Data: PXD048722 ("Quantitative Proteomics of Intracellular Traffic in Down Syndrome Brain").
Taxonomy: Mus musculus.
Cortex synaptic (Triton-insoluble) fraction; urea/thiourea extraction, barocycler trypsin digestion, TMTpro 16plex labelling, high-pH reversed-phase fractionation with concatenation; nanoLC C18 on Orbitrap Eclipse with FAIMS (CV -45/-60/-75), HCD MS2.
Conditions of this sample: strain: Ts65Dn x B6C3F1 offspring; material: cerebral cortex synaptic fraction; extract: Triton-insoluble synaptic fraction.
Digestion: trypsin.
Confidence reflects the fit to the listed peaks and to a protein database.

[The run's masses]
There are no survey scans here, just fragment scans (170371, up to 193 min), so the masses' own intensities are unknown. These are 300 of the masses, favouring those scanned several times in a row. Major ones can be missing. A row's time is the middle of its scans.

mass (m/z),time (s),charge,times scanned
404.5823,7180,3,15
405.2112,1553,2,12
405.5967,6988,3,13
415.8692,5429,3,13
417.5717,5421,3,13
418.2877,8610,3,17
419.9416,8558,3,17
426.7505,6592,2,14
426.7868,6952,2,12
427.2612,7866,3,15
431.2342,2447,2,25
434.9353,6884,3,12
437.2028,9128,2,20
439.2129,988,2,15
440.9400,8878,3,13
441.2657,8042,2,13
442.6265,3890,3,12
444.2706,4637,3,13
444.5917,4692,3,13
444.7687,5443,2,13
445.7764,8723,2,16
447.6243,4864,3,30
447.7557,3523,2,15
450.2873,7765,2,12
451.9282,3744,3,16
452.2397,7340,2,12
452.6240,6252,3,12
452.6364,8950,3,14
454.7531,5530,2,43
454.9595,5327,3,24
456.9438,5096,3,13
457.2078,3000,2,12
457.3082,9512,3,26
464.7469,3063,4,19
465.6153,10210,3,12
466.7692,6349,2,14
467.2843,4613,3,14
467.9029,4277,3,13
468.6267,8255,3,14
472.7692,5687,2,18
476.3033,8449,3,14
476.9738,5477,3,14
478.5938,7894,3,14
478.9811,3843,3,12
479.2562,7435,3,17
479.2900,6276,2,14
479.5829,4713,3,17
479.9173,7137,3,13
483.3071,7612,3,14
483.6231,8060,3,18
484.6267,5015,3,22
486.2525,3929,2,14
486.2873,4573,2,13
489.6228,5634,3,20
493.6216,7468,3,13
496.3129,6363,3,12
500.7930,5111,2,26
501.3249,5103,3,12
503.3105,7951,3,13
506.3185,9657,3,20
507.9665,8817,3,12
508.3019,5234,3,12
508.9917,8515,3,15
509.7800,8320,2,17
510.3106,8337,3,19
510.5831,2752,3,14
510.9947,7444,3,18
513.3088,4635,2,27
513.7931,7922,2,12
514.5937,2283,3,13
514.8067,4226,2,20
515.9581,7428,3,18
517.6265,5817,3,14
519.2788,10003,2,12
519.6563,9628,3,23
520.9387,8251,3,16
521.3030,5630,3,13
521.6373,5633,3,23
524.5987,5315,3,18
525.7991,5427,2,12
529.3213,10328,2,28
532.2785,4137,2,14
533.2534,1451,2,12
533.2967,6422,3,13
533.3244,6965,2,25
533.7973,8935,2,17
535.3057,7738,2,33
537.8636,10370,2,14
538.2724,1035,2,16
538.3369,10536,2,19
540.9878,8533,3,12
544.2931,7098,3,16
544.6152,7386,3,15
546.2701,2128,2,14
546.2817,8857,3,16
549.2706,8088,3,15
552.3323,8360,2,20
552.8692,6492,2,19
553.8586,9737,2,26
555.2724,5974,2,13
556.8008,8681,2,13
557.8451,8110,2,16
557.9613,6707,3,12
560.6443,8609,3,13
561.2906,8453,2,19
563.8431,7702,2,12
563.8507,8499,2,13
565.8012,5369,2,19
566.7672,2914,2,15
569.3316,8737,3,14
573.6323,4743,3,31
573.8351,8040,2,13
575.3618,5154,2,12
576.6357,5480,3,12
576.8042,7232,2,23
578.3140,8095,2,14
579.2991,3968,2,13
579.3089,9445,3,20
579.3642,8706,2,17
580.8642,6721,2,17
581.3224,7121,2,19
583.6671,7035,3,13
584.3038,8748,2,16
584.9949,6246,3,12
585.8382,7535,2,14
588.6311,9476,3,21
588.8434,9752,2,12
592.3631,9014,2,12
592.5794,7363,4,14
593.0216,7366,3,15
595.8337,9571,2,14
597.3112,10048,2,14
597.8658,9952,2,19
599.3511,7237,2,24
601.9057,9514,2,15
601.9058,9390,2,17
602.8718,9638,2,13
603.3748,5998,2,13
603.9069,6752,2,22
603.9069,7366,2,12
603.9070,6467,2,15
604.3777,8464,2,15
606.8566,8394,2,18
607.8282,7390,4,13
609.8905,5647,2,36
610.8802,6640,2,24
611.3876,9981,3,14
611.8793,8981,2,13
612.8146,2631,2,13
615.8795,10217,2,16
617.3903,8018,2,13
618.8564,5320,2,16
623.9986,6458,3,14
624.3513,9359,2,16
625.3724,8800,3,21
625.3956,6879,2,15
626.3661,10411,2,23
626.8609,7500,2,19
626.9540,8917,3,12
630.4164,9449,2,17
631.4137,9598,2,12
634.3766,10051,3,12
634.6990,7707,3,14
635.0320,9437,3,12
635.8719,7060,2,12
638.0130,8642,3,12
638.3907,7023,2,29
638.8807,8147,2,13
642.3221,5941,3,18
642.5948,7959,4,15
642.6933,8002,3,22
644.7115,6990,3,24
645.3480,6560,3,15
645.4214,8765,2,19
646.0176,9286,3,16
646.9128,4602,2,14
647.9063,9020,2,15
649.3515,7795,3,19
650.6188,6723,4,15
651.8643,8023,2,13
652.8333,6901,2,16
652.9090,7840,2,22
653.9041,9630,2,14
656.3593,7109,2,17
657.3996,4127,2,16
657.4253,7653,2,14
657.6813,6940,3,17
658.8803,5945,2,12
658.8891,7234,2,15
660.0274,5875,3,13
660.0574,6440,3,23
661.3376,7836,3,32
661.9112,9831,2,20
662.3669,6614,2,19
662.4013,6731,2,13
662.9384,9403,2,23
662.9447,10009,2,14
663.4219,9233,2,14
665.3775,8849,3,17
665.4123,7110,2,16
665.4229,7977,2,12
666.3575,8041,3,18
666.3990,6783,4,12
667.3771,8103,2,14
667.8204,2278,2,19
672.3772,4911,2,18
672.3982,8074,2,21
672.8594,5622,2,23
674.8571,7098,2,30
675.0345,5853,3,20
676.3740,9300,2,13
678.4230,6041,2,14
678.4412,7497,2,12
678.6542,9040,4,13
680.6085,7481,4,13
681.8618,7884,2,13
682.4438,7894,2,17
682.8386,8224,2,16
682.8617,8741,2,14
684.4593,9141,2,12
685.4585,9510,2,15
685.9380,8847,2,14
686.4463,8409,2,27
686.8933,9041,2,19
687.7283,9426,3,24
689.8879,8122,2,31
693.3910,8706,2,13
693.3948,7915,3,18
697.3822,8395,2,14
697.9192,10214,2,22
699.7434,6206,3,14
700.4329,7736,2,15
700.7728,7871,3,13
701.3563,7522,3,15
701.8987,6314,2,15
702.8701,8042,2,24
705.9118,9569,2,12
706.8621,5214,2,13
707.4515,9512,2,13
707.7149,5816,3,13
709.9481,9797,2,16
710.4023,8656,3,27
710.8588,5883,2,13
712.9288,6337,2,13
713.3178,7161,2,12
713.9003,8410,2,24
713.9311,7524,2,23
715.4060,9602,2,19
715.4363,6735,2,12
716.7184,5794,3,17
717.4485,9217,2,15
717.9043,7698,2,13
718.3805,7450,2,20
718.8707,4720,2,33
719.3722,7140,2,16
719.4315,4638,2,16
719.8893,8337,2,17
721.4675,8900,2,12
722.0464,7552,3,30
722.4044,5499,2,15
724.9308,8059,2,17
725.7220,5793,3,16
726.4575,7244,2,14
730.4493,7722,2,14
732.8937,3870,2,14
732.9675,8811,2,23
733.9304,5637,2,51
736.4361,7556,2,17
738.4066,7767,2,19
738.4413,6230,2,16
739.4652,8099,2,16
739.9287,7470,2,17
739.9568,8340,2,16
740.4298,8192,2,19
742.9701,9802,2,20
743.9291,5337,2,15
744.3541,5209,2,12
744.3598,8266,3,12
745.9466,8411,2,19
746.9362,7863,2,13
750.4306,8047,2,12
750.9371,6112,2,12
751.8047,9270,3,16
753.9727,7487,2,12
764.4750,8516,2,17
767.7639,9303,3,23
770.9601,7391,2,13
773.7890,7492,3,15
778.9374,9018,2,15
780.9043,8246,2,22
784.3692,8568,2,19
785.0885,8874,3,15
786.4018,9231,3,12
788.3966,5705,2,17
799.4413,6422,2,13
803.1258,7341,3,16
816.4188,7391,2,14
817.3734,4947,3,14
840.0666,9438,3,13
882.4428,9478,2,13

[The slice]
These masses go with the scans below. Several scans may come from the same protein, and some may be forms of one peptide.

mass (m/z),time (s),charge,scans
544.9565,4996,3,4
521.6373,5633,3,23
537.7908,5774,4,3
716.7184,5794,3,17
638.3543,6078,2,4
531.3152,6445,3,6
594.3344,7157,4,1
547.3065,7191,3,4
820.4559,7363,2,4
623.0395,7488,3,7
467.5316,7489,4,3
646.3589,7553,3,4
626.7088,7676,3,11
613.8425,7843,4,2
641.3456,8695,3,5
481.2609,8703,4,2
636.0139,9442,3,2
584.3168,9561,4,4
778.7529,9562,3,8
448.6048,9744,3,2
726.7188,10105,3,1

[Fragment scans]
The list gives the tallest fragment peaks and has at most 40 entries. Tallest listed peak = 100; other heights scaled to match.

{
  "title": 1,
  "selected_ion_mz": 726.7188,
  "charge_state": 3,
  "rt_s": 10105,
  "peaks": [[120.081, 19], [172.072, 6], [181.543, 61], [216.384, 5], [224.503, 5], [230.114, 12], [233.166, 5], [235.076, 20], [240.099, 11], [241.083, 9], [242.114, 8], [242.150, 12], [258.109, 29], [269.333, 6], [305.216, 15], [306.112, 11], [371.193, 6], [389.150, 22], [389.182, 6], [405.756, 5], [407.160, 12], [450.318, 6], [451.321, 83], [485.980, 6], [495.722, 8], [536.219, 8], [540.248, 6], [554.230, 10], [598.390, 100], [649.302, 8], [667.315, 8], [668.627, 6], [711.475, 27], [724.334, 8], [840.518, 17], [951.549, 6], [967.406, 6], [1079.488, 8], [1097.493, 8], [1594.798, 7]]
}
Possible peptides:
  M[+15.9949]SATFIGNSTAIQELFK[+304.2071] - 99%
Protein: Tubulin beta-4B chain (Tubb4b, P68372) (or a close relative)
Fragment matches: imm(F) 120.081, internal-GN 172.072, internal-QE-CO 230.114, b2 235.076, internal-QE-H2O 240.099, b3-CH4SO 242.114, internal-IQ 242.150, internal-QE 258.109, cleaved tag 305.216, b3 306.112, internal-IQE 371.193, b4-H2O 389.150, b4 407.160, y1 451.321, b5-H2O 536.219, b5 554.230, y2 598.390, b6-H2O 649.302, b6 667.315, y3 711.475, b7 724.334, y4 840.518, y5-NH3 951.549, b11-H2O 1079.488, b11 1097.493

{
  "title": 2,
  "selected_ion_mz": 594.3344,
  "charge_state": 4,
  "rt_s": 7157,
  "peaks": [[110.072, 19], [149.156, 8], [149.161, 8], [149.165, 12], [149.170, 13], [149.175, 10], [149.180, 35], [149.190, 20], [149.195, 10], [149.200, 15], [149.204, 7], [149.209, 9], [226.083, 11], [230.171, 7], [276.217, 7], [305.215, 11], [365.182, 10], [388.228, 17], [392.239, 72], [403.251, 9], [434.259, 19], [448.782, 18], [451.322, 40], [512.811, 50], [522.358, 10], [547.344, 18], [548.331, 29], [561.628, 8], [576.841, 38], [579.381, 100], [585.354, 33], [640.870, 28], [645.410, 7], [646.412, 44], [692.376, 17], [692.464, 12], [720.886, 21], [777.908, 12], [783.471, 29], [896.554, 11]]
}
Possible peptides:
  [+304.2071]-EIVHIQAGQCGNQIGAK[+304.2071] - 50%
  [+304.2071]-EIVHLQAGQCGNQIGAK[+304.2071] - 50%
Protein: Tubulin beta-4B chain (Tubb4b, P68372) (or a close relative)
Fragment matches (first sequence): imm(H) 110.072, cleaved tag 305.215, b4²⁺ 392.239, b1 434.259, b5²⁺ 448.782, y1 451.322, b6²⁺ 512.811, y2 522.358, b2 547.344, b7²⁺ 548.331, b8²⁺ 576.841, y3 579.381, b9²⁺ 640.870, b3 646.412, b10²⁺ 692.376, y4 692.464, b11²⁺ 720.886, b12²⁺ 777.908, b4 783.471, b5 896.554

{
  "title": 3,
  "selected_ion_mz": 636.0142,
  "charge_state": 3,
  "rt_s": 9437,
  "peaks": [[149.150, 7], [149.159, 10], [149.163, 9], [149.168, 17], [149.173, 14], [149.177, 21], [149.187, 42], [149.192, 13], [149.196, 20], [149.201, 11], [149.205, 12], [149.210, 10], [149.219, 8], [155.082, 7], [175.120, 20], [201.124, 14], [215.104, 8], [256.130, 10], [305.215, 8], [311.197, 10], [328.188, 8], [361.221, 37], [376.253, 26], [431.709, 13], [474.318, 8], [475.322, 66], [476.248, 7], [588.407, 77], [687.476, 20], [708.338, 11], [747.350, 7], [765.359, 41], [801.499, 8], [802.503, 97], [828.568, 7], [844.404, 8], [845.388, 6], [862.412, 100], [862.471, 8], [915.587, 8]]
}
Possible peptides:
  [+304.2071]-AVLVDLEPGTMDSVR - 99%
Protein: Tubulin beta-4B chain (Tubb4b, P68372) (or a close relative)
Fragment matches: internal-PG 155.082, y1 175.120, internal-VD 215.104, internal-PGT 256.130, cleaved tag 305.215, internal-LVD 328.188, y3 361.221, b1 376.253, y8²⁺ 431.709, b2 475.322, y4 476.248, b3 588.407, b4 687.476, y6 708.338, y7-H2O 747.350, y7 765.359, b5 802.503, y8-H2O 844.404, y8-NH3 845.388, y8 862.412, b6 915.587

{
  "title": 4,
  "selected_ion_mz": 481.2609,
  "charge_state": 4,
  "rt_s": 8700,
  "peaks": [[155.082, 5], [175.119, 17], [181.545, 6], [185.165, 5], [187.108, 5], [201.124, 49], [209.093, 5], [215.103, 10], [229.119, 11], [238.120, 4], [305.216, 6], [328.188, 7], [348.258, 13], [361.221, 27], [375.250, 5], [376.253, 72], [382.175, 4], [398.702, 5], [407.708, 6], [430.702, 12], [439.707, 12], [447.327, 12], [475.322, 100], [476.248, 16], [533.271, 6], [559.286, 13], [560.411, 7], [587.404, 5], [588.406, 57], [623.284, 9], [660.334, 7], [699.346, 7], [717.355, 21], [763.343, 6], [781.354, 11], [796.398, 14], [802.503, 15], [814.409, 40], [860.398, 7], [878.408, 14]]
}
Against scan 3, this peptide measures about 15.99 Da heavier. The peaks in common include scan 3's b1, b2, b3, b5, y1, y3 and y4. Moved by the same mass, divided by the ion's charge: that scan's y7 to 781.354, y8 to 878.408, y8²⁺ to 439.707.
Possible peptides:
  [+304.2071]-AVLVDLEPGTM[+15.9949]DSVR - 99%
Protein: Tubulin beta-4B chain (Tubb4b, P68372) (or a close relative)
Fragment matches: internal-PG 155.082, y1 175.119, internal-SV 187.108, internal-DL-CO 201.124, internal-VD 215.103, internal-DL 229.119, cleaved tag 305.216, internal-LVD 328.188, a1 348.258, y3 361.221, b1 376.253, y7-H2O²⁺ 382.175, y8-CH4SO²⁺ 407.708, y8-H2O²⁺ 430.702, y8²⁺ 439.707, a2 447.327, b2 475.322, y4 476.248, y5-CH4SO 559.286, a3 560.411, b3 588.406, y5 623.284, y6-CH4SO 660.334, y7-CH4SO 717.355, y7-H2O 763.343, y7 781.354, b5 802.503, y8-CH4SO 814.409, y8-H2O 860.398, y8 878.408

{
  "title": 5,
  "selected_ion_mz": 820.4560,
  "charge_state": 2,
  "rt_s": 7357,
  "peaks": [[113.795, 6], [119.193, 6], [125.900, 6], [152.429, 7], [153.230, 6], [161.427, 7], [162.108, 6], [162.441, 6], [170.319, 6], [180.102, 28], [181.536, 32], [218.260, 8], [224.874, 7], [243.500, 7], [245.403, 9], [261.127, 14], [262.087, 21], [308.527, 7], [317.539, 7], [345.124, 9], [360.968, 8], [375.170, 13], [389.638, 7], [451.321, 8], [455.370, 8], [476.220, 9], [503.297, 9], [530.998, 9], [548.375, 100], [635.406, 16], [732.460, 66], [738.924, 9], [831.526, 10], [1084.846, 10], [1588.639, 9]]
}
Possible peptides:
  IM[+15.9949]NTFSVVPSPK[+304.2071] - 99%
Protein: Tubulin beta-4B chain (Tubb4b, P68372) (or a close relative)
Fragment matches: b2 261.127, internal-M[+15.9949]N 262.087, b3 375.170, y1 451.321, b4 476.220, y2 548.375, y3 635.406, y4 732.460, y5 831.526

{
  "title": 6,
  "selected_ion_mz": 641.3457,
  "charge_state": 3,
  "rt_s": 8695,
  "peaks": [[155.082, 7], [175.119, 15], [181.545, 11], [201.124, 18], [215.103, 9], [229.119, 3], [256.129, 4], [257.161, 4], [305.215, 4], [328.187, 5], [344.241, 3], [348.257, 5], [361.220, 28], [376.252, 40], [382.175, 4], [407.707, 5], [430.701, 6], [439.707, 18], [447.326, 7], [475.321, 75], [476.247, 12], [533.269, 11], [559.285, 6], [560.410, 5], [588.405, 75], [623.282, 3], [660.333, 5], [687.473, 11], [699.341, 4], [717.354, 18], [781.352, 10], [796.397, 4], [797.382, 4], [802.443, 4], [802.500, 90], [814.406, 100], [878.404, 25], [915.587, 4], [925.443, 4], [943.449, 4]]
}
The same neutral mass as scan 4, at another charge and at about the same time. Recurring here: that scan's b5, y1, y3, y4, y5, y7, y8 and y8²⁺.
Possible peptides:
  [+304.2071]-AVLVDLEPGTM[+15.9949]DSVR - 99%
Protein: Tubulin beta-4B chain (Tubb4b, P68372) (or a close relative)
Fragment matches: internal-PG 155.082, y1 175.119, internal-DL-CO 201.124, internal-VD 215.103, internal-DL 229.119, internal-PGT 256.129, y2-NH3 257.161, cleaved tag 305.215, internal-LVD 328.187, a1 348.257, y3 361.220, b1 376.252, y7-H2O²⁺ 382.175, y8-CH4SO²⁺ 407.707, y8-H2O²⁺ 430.701, y8²⁺ 439.707, a2 447.326, b2 475.321, y4 476.247, y5-CH4SO 559.285, a3 560.410, b3 588.405, y5 623.282, y6-CH4SO 660.333, b4 687.473, y7-CH4SO 717.354, y7 781.352, b5 802.500, y8-CH4SO 814.406, y8 878.404, b6 915.587, y9-CH4SO 943.449

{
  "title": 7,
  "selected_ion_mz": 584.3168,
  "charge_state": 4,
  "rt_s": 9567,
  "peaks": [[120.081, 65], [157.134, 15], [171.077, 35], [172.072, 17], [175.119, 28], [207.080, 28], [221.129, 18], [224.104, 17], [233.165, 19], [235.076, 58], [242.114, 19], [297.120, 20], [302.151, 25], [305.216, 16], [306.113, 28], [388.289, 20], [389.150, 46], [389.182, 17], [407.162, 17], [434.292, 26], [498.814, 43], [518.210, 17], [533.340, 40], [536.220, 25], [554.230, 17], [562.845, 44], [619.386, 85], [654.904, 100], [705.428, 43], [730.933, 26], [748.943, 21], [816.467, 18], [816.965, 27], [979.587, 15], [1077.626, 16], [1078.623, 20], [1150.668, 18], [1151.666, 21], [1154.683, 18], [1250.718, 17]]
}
Against scan 1, this peptide measures about 156.10 Da heavier. The peaks in common include scan 1's b2, b3, b4 and b5.
Possible peptides:
  M[+15.9949]SATFIGNSTAIQELFK[+304.2071]R - 99%
Protein: Tubulin beta-4B chain (Tubb4b, P68372) (or a close relative)
Fragment matches: imm(F) 120.081, b2-CH4SO 171.077, internal-GN 172.072, y1 175.119, a2 207.080, b2 235.076, b3-CH4SO 242.114, cleaved tag 305.216, b3 306.113, b4-H2O 389.150, b4 407.162, y4²⁺ 434.292, y5²⁺ 498.814, b5-H2O 536.220, b5 554.230, y6²⁺ 562.845, y7²⁺ 619.386, y8²⁺ 654.904, y9²⁺ 705.428, y10²⁺ 748.943, y5-NH3 979.587

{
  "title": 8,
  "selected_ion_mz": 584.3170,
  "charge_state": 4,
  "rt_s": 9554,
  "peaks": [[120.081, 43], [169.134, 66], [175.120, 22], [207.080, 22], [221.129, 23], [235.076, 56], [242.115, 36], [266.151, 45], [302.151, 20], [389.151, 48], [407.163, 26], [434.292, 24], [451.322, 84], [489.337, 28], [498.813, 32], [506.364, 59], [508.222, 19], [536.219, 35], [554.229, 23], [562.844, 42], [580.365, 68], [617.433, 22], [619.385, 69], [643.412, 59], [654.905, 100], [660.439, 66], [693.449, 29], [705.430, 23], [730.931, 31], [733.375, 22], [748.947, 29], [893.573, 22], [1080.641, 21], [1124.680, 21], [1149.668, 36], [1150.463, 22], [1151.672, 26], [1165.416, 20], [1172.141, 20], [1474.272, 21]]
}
The same precursor as scan 7 and at about the same time. Shared peaks include that scan's y1, y4²⁺, y5²⁺, y6²⁺, y7²⁺, y8²⁺, y9²⁺ and y10²⁺.
Possible peptides:
  M[+15.9949]SATFIGNSTAIQELFK[+304.2071]R - 99%
Protein: Tubulin beta-4B chain (Tubb4b, P68372) (or a close relative)
Fragment matches: imm(F) 120.081, y1 175.120, a2 207.080, b2 235.076, b3-CH4SO 242.115, b4-H2O 389.151, b4 407.163, y4²⁺ 434.292, y5²⁺ 498.813, b5-H2O 536.219, b5 554.229, y6²⁺ 562.844, y7²⁺ 619.385, y8²⁺ 654.905, y9²⁺ 705.430, y10²⁺ 748.947, y6 1124.680

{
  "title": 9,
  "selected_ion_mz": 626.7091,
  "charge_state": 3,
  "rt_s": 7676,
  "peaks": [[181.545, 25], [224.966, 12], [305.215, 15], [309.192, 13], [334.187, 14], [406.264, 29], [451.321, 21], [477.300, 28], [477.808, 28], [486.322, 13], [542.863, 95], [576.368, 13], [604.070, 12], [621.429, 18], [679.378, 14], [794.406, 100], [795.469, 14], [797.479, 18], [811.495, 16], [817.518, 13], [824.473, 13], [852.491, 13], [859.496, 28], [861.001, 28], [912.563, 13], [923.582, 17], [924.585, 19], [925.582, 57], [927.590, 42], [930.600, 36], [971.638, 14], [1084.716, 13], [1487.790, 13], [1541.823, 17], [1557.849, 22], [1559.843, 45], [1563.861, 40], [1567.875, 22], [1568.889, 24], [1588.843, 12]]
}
Possible peptides:
  [+304.2071]-TAVCDIPPRGLK[+304.2071] - 99%
Protein: Tubulin beta-4B chain (Tubb4b, P68372) (or a close relative)
Fragment matches: cleaved tag 305.215, b1 406.264, y1 451.321, b2 477.300, y6-NH3²⁺ 477.808, y6²⁺ 486.322, y7²⁺ 542.863, b3 576.368, y3 621.429, b4 679.378, b5 794.406, y6 971.638, y7 1084.716

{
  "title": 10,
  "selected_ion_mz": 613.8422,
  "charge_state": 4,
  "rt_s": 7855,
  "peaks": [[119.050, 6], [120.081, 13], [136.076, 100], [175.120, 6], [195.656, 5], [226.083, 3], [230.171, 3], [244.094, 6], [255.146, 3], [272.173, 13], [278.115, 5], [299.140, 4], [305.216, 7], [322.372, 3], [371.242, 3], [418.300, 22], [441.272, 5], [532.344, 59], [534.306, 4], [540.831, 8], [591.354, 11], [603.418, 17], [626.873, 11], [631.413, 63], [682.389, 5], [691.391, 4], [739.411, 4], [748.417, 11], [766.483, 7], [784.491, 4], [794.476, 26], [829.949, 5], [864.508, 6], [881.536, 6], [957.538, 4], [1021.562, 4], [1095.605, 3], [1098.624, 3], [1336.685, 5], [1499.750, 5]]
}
Possible peptides:
  [+304.2071]-INVYYNEATGGK[+304.2071]YVPR - 99%
Protein: Tubulin beta-4B chain (Tubb4b, P68372)
Fragment matches: imm(Y) 136.076, y1 175.120, internal-NE-H2O 226.083, internal-NE 244.094, y2-NH3 255.146, y2 272.173, internal-YN 278.115, cleaved tag 305.216, y3 371.242, b1 418.300, b2 532.344, y4 534.306, y7²⁺ 540.831, y8²⁺ 591.354, a3 603.418, y9²⁺ 626.873, b3 631.413, y10-H2O²⁺ 682.389, y10²⁺ 691.391, y11-H2O²⁺ 739.411, y11²⁺ 748.417, a4 766.483, b4 794.476, y12²⁺ 829.949, b5 957.538

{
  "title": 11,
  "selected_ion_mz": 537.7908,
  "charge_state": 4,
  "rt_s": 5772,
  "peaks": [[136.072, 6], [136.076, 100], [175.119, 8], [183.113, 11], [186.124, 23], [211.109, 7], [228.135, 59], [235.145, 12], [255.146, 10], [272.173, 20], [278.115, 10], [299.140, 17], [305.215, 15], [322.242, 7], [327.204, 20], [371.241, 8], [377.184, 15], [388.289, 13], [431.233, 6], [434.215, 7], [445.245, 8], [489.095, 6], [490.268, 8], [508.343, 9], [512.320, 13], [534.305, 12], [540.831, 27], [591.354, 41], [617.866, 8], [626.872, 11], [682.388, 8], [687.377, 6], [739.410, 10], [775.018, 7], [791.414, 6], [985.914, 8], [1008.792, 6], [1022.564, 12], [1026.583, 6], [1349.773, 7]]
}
Compared with scan 10, this peptide measures about 304.21 Da lighter. Shared peaks include scan 10's y1, y2, y3, y4, y7²⁺, y8²⁺ and y9²⁺. Moved by the same mass: scan 10's b2 to 228.135, b3 to 327.204, b4 to 490.268.
Possible peptides:
  INVYYNEATGGK[+304.2071]YVPR - 99%
Protein: Tubulin beta-4B chain (Tubb4b, P68372)
Fragment matches: imm(Y) 136.076, y1 175.119, y3²⁺ 186.124, b2-NH3 211.109, b2 228.135, y2-NH3 255.146, y2 272.173, internal-YN 278.115, cleaved tag 305.215, b3 327.204, y3 371.241, internal-NVY 377.184, b4 490.268, y6²⁺ 512.320, y4 534.305, y7²⁺ 540.831, y8²⁺ 591.354, y9-H2O²⁺ 617.866, y9²⁺ 626.872, y10-H2O²⁺ 682.388, y11-H2O²⁺ 739.410

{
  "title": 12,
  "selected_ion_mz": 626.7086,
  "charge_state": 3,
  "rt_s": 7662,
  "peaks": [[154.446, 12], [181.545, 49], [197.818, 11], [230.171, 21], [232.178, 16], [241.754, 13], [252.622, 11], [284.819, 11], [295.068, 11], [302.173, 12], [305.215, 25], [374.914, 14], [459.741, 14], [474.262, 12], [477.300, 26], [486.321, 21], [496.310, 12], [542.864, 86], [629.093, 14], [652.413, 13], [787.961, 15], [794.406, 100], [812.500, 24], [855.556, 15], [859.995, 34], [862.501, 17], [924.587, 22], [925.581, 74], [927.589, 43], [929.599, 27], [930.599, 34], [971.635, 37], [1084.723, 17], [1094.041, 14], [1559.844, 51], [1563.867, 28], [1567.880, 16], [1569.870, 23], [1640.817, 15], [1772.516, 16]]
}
The same precursor as scan 9 and at about the same time. The peaks in common include that scan's b2, b5, y6, y6²⁺, y7 and y7²⁺.
Possible peptides:
  [+304.2071]-TAVCDIPPRGLK[+304.2071] - 90%
Protein: Tubulin beta-4B chain (Tubb4b, P68372) (or a close relative)
Fragment matches: cleaved tag 305.215, b2 477.300, y6²⁺ 486.321, y7²⁺ 542.864, b5 794.406, y6 971.635, y7 1084.723

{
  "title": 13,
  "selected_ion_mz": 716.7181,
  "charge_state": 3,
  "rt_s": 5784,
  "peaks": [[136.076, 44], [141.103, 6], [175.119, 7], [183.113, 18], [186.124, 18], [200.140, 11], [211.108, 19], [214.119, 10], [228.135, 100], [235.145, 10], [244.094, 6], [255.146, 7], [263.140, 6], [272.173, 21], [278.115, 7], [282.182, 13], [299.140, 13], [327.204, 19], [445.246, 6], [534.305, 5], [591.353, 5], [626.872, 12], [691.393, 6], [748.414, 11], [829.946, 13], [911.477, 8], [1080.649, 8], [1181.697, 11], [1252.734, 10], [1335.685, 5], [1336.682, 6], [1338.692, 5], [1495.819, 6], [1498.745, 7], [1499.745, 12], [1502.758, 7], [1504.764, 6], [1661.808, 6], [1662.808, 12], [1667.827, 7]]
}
Same neutral mass as scan 11, in a different charge state and at about the same time. Shared peaks include scan 11's b2, b3, y1, y2, y3²⁺, y4, y8²⁺ and y9²⁺.
Possible peptides:
  INVYYNEATGGK[+304.2071]YVPR - 99%
Protein: Tubulin beta-4B chain (Tubb4b, P68372)
Fragment matches: imm(Y) 136.076, y1 175.119, y3²⁺ 186.124, a2 200.140, b2-NH3 211.108, internal-NV 214.119, b2 228.135, internal-VY-CO 235.145, internal-NE 244.094, y2-NH3 255.146, internal-VY 263.140, y2 272.173, internal-YN 278.115, b3 327.204, y4 534.305, y8²⁺ 591.353, y9²⁺ 626.872, y10²⁺ 691.393, y11²⁺ 748.414, y12²⁺ 829.946, y13²⁺ 911.477, y7 1080.649, y8 1181.697, y9 1252.734, y11 1495.819

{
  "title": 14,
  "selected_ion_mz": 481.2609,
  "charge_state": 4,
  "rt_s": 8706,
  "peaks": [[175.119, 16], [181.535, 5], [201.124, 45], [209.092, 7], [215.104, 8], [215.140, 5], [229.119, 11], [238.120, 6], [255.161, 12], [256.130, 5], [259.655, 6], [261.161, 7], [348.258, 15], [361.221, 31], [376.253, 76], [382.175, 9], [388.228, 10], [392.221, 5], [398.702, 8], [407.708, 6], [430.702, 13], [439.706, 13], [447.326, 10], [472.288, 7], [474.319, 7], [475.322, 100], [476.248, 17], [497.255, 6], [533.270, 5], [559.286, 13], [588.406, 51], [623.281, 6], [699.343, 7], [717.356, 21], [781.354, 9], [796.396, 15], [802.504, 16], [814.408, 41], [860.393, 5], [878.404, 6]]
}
The same precursor as scan 4 and at about the same time. Shared peaks include scan 4's b5, y1, y3, y4, y5, y7, y8 and y8²⁺.
Possible peptides:
  [+304.2071]-AVLVDLEPGTM[+15.9949]DSVR - 99%
Protein: Tubulin beta-4B chain (Tubb4b, P68372) (or a close relative)
Fragment matches: y1 175.119, internal-DL-CO 201.124, internal-VD 215.104, internal-DL 229.119, internal-PGT-H2O 238.120, internal-PGT 256.130, a1 348.258, y3 361.221, b1 376.253, y7-H2O²⁺ 382.175, y8-CH4SO²⁺ 407.708, y8-H2O²⁺ 430.702, y8²⁺ 439.706, a2 447.326, b2 475.322, y4 476.248, y5-CH4SO 559.286, b3 588.406, y5 623.281, y7-CH4SO 717.356, y7 781.354, b5 802.504, y8-CH4SO 814.408, y8-H2O 860.393, y8 878.404

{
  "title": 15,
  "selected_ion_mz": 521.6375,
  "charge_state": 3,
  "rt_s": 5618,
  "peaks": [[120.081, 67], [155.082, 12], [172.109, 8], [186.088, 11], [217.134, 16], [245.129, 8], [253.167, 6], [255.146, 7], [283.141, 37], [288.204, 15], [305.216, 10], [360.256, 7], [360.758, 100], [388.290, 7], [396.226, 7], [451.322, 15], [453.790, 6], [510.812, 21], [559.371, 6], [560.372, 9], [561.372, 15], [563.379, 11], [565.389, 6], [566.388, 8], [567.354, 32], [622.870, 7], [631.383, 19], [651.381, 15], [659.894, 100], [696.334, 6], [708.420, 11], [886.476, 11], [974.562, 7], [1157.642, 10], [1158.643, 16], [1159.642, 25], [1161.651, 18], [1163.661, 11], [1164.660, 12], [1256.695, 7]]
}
Possible peptides:
  FPGQLNADLRK[+304.2071] - 99%
Protein: Tubulin beta-4B chain (Tubb4b, P68372) (or a close relative)
Fragment matches: imm(F) 120.081, internal-PG 155.082, internal-GQ 186.088, a2 217.134, b2 245.129, internal-PGQ 283.141, cleaved tag 305.216, y3²⁺ 360.758, internal-PGQL 396.226, y1 451.322, y5²⁺ 453.790, y6²⁺ 510.812, y7²⁺ 567.354, y8-NH3²⁺ 622.870, y8²⁺ 631.383, y9-NH3²⁺ 651.381, y9²⁺ 659.894, y10²⁺ 708.420

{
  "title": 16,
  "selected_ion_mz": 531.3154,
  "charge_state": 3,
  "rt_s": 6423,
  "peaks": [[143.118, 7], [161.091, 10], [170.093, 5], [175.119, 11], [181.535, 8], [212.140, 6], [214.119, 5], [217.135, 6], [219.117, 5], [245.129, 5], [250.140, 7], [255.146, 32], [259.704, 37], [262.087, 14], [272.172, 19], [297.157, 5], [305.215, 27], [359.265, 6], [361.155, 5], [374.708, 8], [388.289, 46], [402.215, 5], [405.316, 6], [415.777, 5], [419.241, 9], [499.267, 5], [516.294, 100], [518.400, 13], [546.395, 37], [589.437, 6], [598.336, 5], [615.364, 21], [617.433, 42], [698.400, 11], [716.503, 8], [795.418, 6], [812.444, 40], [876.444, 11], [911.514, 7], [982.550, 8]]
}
Possible peptides:
  K[+304.2071]LAVNM[+15.9949]VPFPR - 95%
Protein: Tubulin beta-4B chain (Tubb4b, P68372) (or a close relative)
Fragment matches: y1 175.119, internal-VN 214.119, internal-PF-CO 217.135, internal-PF 245.129, y4-NH3²⁺ 250.140, y2-NH3 255.146, internal-NM[+15.9949] 262.087, y2 272.172, cleaved tag 305.215, internal-VNM[+15.9949] 361.155, y3-NH3 402.215, a1 405.316, b5²⁺ 415.777, y3 419.241, y4-NH3 499.267, y4 516.294, a2 518.400, b2 546.395, a3 589.437, y5-NH3 598.336, y5 615.364, b3 617.433, y6-CH4SO 698.400, b4 716.503, y7-CH4SO 812.444, y7 876.444, y8-CH4SO 911.514, y9-CH4SO 982.550

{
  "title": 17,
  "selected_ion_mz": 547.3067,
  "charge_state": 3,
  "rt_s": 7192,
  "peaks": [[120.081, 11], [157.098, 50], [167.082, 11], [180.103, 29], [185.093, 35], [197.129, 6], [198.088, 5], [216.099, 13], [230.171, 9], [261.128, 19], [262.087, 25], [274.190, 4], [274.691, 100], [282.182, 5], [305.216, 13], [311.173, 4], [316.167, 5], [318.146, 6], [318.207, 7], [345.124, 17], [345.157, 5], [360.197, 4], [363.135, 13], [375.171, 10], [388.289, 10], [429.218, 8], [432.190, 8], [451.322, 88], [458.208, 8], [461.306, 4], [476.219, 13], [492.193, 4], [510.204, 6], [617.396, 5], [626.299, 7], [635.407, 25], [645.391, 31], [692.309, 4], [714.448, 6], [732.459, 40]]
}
Same neutral mass as scan 5, in a different charge state, but 3 min earlier. The peaks in common include scan 5's b2, b3, b4, y1, y3 and y4.
Possible peptides:
  IM[+15.9949]NTFSVVPSPK[+304.2071] - 99%
Protein: Tubulin beta-4B chain (Tubb4b, P68372) (or a close relative)
Fragment matches: imm(F) 120.081, internal-PS-CO 157.098, internal-PS-H2O 167.082, internal-PS 185.093, b2-CH4SO 197.129, internal-NT-H2O 198.088, internal-NT 216.099, b2 261.128, internal-M[+15.9949]N 262.087, y2²⁺ 274.691, cleaved tag 305.216, b3-CH4SO 311.173, y3²⁺ 318.207, internal-M[+15.9949]NT-H2O 345.124, internal-M[+15.9949]NT 363.135, b3 375.171, y1 451.322, b4-H2O 458.208, b4 476.219, internal-M[+15.9949]NTF 510.204, y3-H2O 617.396, y3 635.407, b6-H2O 692.309, y4-H2O 714.448, y4 732.459

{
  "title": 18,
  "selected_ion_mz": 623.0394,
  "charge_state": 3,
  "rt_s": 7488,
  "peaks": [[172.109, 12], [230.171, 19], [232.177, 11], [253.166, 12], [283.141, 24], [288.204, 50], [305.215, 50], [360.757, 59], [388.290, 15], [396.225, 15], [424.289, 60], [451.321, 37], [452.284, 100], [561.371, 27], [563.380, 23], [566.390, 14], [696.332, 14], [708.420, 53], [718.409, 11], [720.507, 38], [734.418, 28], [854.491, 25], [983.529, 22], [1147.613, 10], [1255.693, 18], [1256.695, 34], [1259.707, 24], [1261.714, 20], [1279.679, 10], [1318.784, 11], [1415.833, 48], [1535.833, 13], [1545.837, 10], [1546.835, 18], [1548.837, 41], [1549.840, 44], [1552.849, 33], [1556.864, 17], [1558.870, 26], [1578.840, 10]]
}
Relative to scan 15, the neutral mass is about 304.21 Da heavier. The peaks in common include that scan's y1, y3²⁺ and y10²⁺.
Possible peptides:
  [+304.2071]-FPGQLNADLRK[+304.2071] - 99%
Protein: Tubulin beta-4B chain (Tubb4b, P68372) (or a close relative)
Fragment matches: internal-PGQ 283.141, cleaved tag 305.215, y3²⁺ 360.757, internal-PGQL 396.225, a1 424.289, y1 451.321, b1 452.284, y10²⁺ 708.420, y3 720.507, b4 734.418, b8 1147.613, y9 1318.784, y10 1415.833

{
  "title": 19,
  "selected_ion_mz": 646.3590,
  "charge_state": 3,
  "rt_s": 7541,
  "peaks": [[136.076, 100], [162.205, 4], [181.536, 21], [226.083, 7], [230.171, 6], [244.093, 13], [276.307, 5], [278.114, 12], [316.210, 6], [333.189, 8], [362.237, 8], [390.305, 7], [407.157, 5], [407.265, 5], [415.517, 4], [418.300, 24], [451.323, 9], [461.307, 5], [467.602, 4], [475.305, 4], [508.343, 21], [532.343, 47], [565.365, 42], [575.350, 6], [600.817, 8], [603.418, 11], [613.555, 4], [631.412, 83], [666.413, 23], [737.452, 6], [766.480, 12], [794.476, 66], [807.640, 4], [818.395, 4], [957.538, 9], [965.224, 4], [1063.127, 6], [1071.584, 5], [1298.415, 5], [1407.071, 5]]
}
Against scan 10, this peptide measures about 515.28 Da lighter. The peaks in common include scan 10's b1, b2, b3, b4 and b5.
Possible peptides:
  [+304.2071]-INVYYNEATGGK[+304.2071] - 99%
Protein: Tubulin beta-4B chain (Tubb4b, P68372)
Fragment matches: imm(Y) 136.076, internal-NE-H2O 226.083, internal-NE 244.093, internal-YN 278.114, a1 390.305, internal-YNE 407.157, b1 418.300, y1 451.323, y2 508.343, b2 532.343, y3 565.365, a3 603.418, b3 631.412, y4 666.413, y5 737.452, a4 766.480, b4 794.476, b5 957.538, b6 1071.584

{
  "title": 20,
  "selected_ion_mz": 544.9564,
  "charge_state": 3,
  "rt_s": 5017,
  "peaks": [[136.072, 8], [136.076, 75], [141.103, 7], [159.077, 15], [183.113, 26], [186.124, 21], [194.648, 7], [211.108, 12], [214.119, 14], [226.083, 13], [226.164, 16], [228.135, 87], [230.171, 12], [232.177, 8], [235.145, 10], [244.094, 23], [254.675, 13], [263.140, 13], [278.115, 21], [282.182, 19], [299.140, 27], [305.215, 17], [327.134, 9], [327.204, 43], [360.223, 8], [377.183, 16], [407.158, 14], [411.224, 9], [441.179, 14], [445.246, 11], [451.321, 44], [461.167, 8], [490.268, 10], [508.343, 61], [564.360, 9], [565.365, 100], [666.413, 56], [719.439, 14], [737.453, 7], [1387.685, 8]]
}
Compared with scan 19, the neutral mass is about 304.21 Da lighter. The peaks in common include that scan's y1, y2, y3, y4 and y5. Moved by the same mass: that scan's b2 to 228.135, b3 to 327.204, b4 to 490.268.
Possible peptides:
  INVYYNEATGGK[+304.2071] - 99%
Protein: Tubulin beta-4B chain (Tubb4b, P68372)
Fragment matches: imm(Y) 136.076, internal-TG 159.077, internal-NV-CO 186.124, b2-NH3 211.108, internal-NV 214.119, internal-NE-H2O 226.083, y1²⁺ 226.164, b2 228.135, internal-VY-CO 235.145, internal-NE 244.094, y2²⁺ 254.675, internal-VY 263.140, internal-YN 278.115, internal-YY-CO 299.140, cleaved tag 305.215, internal-YY 327.134, b3 327.204, y5-H2O²⁺ 360.223, internal-NVY 377.183, internal-YNE 407.158, internal-YYN 441.179, y1 451.321, b4 490.268, y2 508.343, y3 565.365, y4 666.413, y5-H2O 719.439, y5 737.453

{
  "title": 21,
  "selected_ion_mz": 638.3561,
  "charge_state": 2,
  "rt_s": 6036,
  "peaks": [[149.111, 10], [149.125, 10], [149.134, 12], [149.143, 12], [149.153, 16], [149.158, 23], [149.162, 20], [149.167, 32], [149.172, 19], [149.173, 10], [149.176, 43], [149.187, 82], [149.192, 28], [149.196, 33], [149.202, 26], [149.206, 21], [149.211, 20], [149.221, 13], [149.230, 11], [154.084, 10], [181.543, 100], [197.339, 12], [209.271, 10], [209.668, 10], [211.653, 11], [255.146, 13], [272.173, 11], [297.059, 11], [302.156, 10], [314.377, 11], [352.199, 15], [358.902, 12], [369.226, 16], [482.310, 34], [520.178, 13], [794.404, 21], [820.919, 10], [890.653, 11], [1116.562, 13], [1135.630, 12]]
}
Relative to scan 12, the neutral mass is about 602.41 Da lighter. Recurring here: scan 12's b5. Shifted by that mass: scan 12's y6 to 369.226 (y3 here), y7 to 482.310 (y4 here).
Possible peptides:
  [+304.2071]-TAVCDIPPR - 90%
Protein: Tubulin beta-4B chain (Tubb4b, P68372) (or a close relative)
Fragment matches: y2-NH3 255.146, y2 272.173, y3-NH3 352.199, y3 369.226, y4 482.310, b5 794.404

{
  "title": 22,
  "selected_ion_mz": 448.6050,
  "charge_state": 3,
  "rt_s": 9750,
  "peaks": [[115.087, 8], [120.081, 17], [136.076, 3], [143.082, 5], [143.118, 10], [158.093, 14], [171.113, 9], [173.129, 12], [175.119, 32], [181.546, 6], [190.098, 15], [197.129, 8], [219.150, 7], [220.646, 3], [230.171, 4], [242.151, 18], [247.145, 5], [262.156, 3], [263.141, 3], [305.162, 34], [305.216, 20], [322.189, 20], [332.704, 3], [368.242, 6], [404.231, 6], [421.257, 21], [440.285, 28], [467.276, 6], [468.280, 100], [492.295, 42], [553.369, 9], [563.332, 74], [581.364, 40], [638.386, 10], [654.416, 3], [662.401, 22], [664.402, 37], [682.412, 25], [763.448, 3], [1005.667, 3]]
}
Possible peptides:
  [+304.2071]-YLTVAAVFR - 99%
Protein: Tubulin beta-4B chain (Tubb4b, P68372) (or a close relative)
Fragment matches: internal-AA-CO 115.087, imm(F) 120.081, imm(Y) 136.076, internal-AA 143.082, internal-VA-CO 143.118, y1-NH3 158.093, internal-VA 171.113, y1 175.119, internal-VF-CO 219.150, internal-VAA 242.151, internal-VF 247.145, y2-NH3 305.162, cleaved tag 305.216, y2 322.189, y3-NH3 404.231, y3 421.257, a1 440.285, b1 468.280, y4 492.295, a2 553.369, y5 563.332, b2 581.364, a3 654.416, y6 662.401, b3-H2O 664.402, b3 682.412, y7 763.448

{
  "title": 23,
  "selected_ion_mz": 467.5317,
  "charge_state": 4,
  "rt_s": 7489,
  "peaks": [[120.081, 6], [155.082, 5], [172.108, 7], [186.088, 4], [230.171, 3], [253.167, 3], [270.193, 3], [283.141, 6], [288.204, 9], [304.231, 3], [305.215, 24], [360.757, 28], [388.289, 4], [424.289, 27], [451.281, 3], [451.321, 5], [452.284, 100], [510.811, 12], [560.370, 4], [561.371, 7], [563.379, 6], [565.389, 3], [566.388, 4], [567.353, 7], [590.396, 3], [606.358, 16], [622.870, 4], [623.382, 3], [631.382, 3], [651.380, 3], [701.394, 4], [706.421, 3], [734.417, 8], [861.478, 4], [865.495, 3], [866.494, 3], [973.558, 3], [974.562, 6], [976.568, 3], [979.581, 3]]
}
Same neutral mass as scan 18, in a different charge state and at about the same time. Recurring here: that scan's b1, b4, y1 and y3²⁺.
Possible peptides:
  [+304.2071]-FPGQLNADLRK[+304.2071] - 99%
Protein: Tubulin beta-4B chain (Tubb4b, P68372) (or a close relative)
Fragment matches: imm(F) 120.081, internal-PG 155.082, internal-GQ 186.088, internal-LR 270.193, internal-PGQ 283.141, cleaved tag 305.215, y3²⁺ 360.757, a1 424.289, y1 451.321, b1 452.284, y6²⁺ 510.811, y7²⁺ 567.353, y2-NH3 590.396, b3 606.358, y8-NH3²⁺ 622.870, y8²⁺ 631.382, y9-NH3²⁺ 651.380, a4 706.421, b4 734.417

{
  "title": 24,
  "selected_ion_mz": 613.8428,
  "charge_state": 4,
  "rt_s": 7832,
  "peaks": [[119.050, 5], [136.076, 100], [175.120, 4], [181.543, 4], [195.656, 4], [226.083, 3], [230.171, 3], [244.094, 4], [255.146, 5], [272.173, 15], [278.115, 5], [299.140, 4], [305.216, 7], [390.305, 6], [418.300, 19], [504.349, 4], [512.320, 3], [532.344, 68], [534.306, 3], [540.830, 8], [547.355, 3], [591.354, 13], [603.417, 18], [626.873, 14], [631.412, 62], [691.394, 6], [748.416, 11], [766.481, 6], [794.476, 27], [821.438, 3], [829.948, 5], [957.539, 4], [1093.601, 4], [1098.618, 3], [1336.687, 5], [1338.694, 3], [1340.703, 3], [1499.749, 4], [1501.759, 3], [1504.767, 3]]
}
The same precursor as scan 10 and at about the same time. Shared peaks include scan 10's y2, y4, y7²⁺, y8²⁺, y9²⁺, y10²⁺, y11²⁺ and y12²⁺.
Possible peptides:
  [+304.2071]-INVYYNEATGGK[+304.2071]YVPR - 99%
Protein: Tubulin beta-4B chain (Tubb4b, P68372)
Fragment matches: imm(Y) 136.076, y1 175.120, internal-NE-H2O 226.083, internal-NE 244.094, y2-NH3 255.146, y2 272.173, internal-YN 278.115, cleaved tag 305.216, a1 390.305, b1 418.300, a2 504.349, y6²⁺ 512.320, b2 532.344, y4 534.306, y7²⁺ 540.830, internal-GGK[+304.2071] 547.355, y8²⁺ 591.354, a3 603.417, y9²⁺ 626.873, b3 631.412, y10²⁺ 691.394, y11²⁺ 748.416, a4 766.481, b4 794.476, y12-NH3²⁺ 821.438, y12²⁺ 829.948, b5 957.539

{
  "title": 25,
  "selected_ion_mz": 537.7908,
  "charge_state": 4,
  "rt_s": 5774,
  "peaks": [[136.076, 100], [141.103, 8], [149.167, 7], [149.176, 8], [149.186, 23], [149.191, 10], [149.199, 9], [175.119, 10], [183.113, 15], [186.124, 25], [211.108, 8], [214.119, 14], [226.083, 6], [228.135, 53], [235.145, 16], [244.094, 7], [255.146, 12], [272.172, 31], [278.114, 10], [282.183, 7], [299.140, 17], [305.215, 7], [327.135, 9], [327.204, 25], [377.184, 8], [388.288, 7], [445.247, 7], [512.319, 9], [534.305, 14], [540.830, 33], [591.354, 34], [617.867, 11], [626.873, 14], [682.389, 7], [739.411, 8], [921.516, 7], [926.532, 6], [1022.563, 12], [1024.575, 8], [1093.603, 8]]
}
Same precursor as scan 11 and at about the same time. The peaks in common include scan 11's y1, y2, y3²⁺, y4, y6²⁺, y7²⁺, y8²⁺ and y9²⁺.
Possible peptides:
  INVYYNEATGGK[+304.2071]YVPR - 99%
Protein: Tubulin beta-4B chain (Tubb4b, P68372)
Fragment matches: imm(Y) 136.076, y1 175.119, y3²⁺ 186.124, b2-NH3 211.108, internal-NV 214.119, internal-NE-H2O 226.083, b2 228.135, internal-NE 244.094, y2-NH3 255.146, y2 272.172, internal-YN 278.114, internal-YY-CO 299.140, cleaved tag 305.215, internal-YY 327.135, b3 327.204, internal-NVY 377.184, y6²⁺ 512.319, y4 534.305, y7²⁺ 540.830, y8²⁺ 591.354, y9-H2O²⁺ 617.867, y9²⁺ 626.873, y10-H2O²⁺ 682.389, y11-H2O²⁺ 739.411

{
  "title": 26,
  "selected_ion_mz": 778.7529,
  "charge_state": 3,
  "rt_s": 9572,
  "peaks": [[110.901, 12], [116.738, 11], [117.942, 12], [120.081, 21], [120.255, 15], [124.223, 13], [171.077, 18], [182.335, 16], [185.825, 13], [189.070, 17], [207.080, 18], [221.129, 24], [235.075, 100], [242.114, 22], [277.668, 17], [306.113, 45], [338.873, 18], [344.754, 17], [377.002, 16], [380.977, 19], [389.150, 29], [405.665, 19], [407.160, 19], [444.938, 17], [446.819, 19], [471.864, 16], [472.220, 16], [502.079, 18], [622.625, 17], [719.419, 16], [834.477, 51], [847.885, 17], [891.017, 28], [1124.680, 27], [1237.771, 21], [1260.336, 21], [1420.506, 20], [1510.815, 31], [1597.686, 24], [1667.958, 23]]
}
The same neutral mass as scan 7, at another charge and at about the same time. Recurring here: that scan's b2, b3 and b4.
Possible peptides:
  M[+15.9949]SATFIGNSTAIQELFK[+304.2071]R - 90%
Protein: Tubulin beta-4B chain (Tubb4b, P68372) (or a close relative)
Fragment matches: imm(F) 120.081, b2-CH4SO 171.077, a2 207.080, b2 235.075, b3-CH4SO 242.114, b3 306.113, b4-H2O 389.150, b4 407.160, y12²⁺ 834.477, y13²⁺ 891.017, y6 1124.680, y7 1237.771, y12 1667.958

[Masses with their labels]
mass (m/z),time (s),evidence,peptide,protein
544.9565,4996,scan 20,INVYYNEATGGK[+304.2071],Tubb4b
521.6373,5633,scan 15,FPGQLNADLRK[+304.2071],Tubb4b (or a close relative)
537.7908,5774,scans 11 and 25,INVYYNEATGGK[+304.2071]YVPR,Tubb4b
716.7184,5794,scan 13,INVYYNEATGGK[+304.2071]YVPR,Tubb4b
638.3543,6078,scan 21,[+304.2071]-TAVCDIPPR,Tubb4b (or a close relative)
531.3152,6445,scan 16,K[+304.2071]LAVNM[+15.9949]VPFPR,Tubb4b (or a close relative)
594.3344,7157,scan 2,[+304.2071]-EIVHIQAGQCGNQIGAK[+304.2071] (I or L uncertain),Tubb4b (or a close relative)
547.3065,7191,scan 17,IM[+15.9949]NTFSVVPSPK[+304.2071],Tubb4b (or a close relative)
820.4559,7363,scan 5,IM[+15.9949]NTFSVVPSPK[+304.2071],Tubb4b (or a close relative)
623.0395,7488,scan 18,[+304.2071]-FPGQLNADLRK[+304.2071],Tubb4b (or a close relative)
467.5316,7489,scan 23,[+304.2071]-FPGQLNADLRK[+304.2071],Tubb4b (or a close relative)
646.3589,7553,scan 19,[+304.2071]-INVYYNEATGGK[+304.2071],Tubb4b
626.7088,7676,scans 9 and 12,[+304.2071]-TAVCDIPPRGLK[+304.2071],Tubb4b (or a close relative)
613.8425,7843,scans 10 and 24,[+304.2071]-INVYYNEATGGK[+304.2071]YVPR,Tubb4b
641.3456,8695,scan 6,[+304.2071]-AVLVDLEPGTM[+15.9949]DSVR,Tubb4b (or a close relative)
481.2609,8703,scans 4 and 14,[+304.2071]-AVLVDLEPGTM[+15.9949]DSVR,Tubb4b (or a close relative)
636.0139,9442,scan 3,[+304.2071]-AVLVDLEPGTMDSVR,Tubb4b (or a close relative)
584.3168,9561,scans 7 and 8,M[+15.9949]SATFIGNSTAIQELFK[+304.2071]R,Tubb4b (or a close relative)
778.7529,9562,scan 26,M[+15.9949]SATFIGNSTAIQELFK[+304.2071]R,Tubb4b (or a close relative)
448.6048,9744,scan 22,[+304.2071]-YLTVAAVFR,Tubb4b (or a close relative)
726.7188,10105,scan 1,M[+15.9949]SATFIGNSTAIQELFK[+304.2071],Tubb4b (or a close relative)

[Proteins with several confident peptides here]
- Scans 1, 2, 3, 4, 5, 6, 7, 8, 9, 10, 11, 12, 13, 14, 15, 16, 17, 18, 19, 20, 21, 22, 23, 24, 25 and 26: 12 peptides of Tubulin beta-4B chain (Tubb4b, P68372). These scans cover residues 3-19, 47-77, 163-174, 242-262, 310-318 and 351-380 of its 445 residues. 10 of the peptides could also come from a close relative.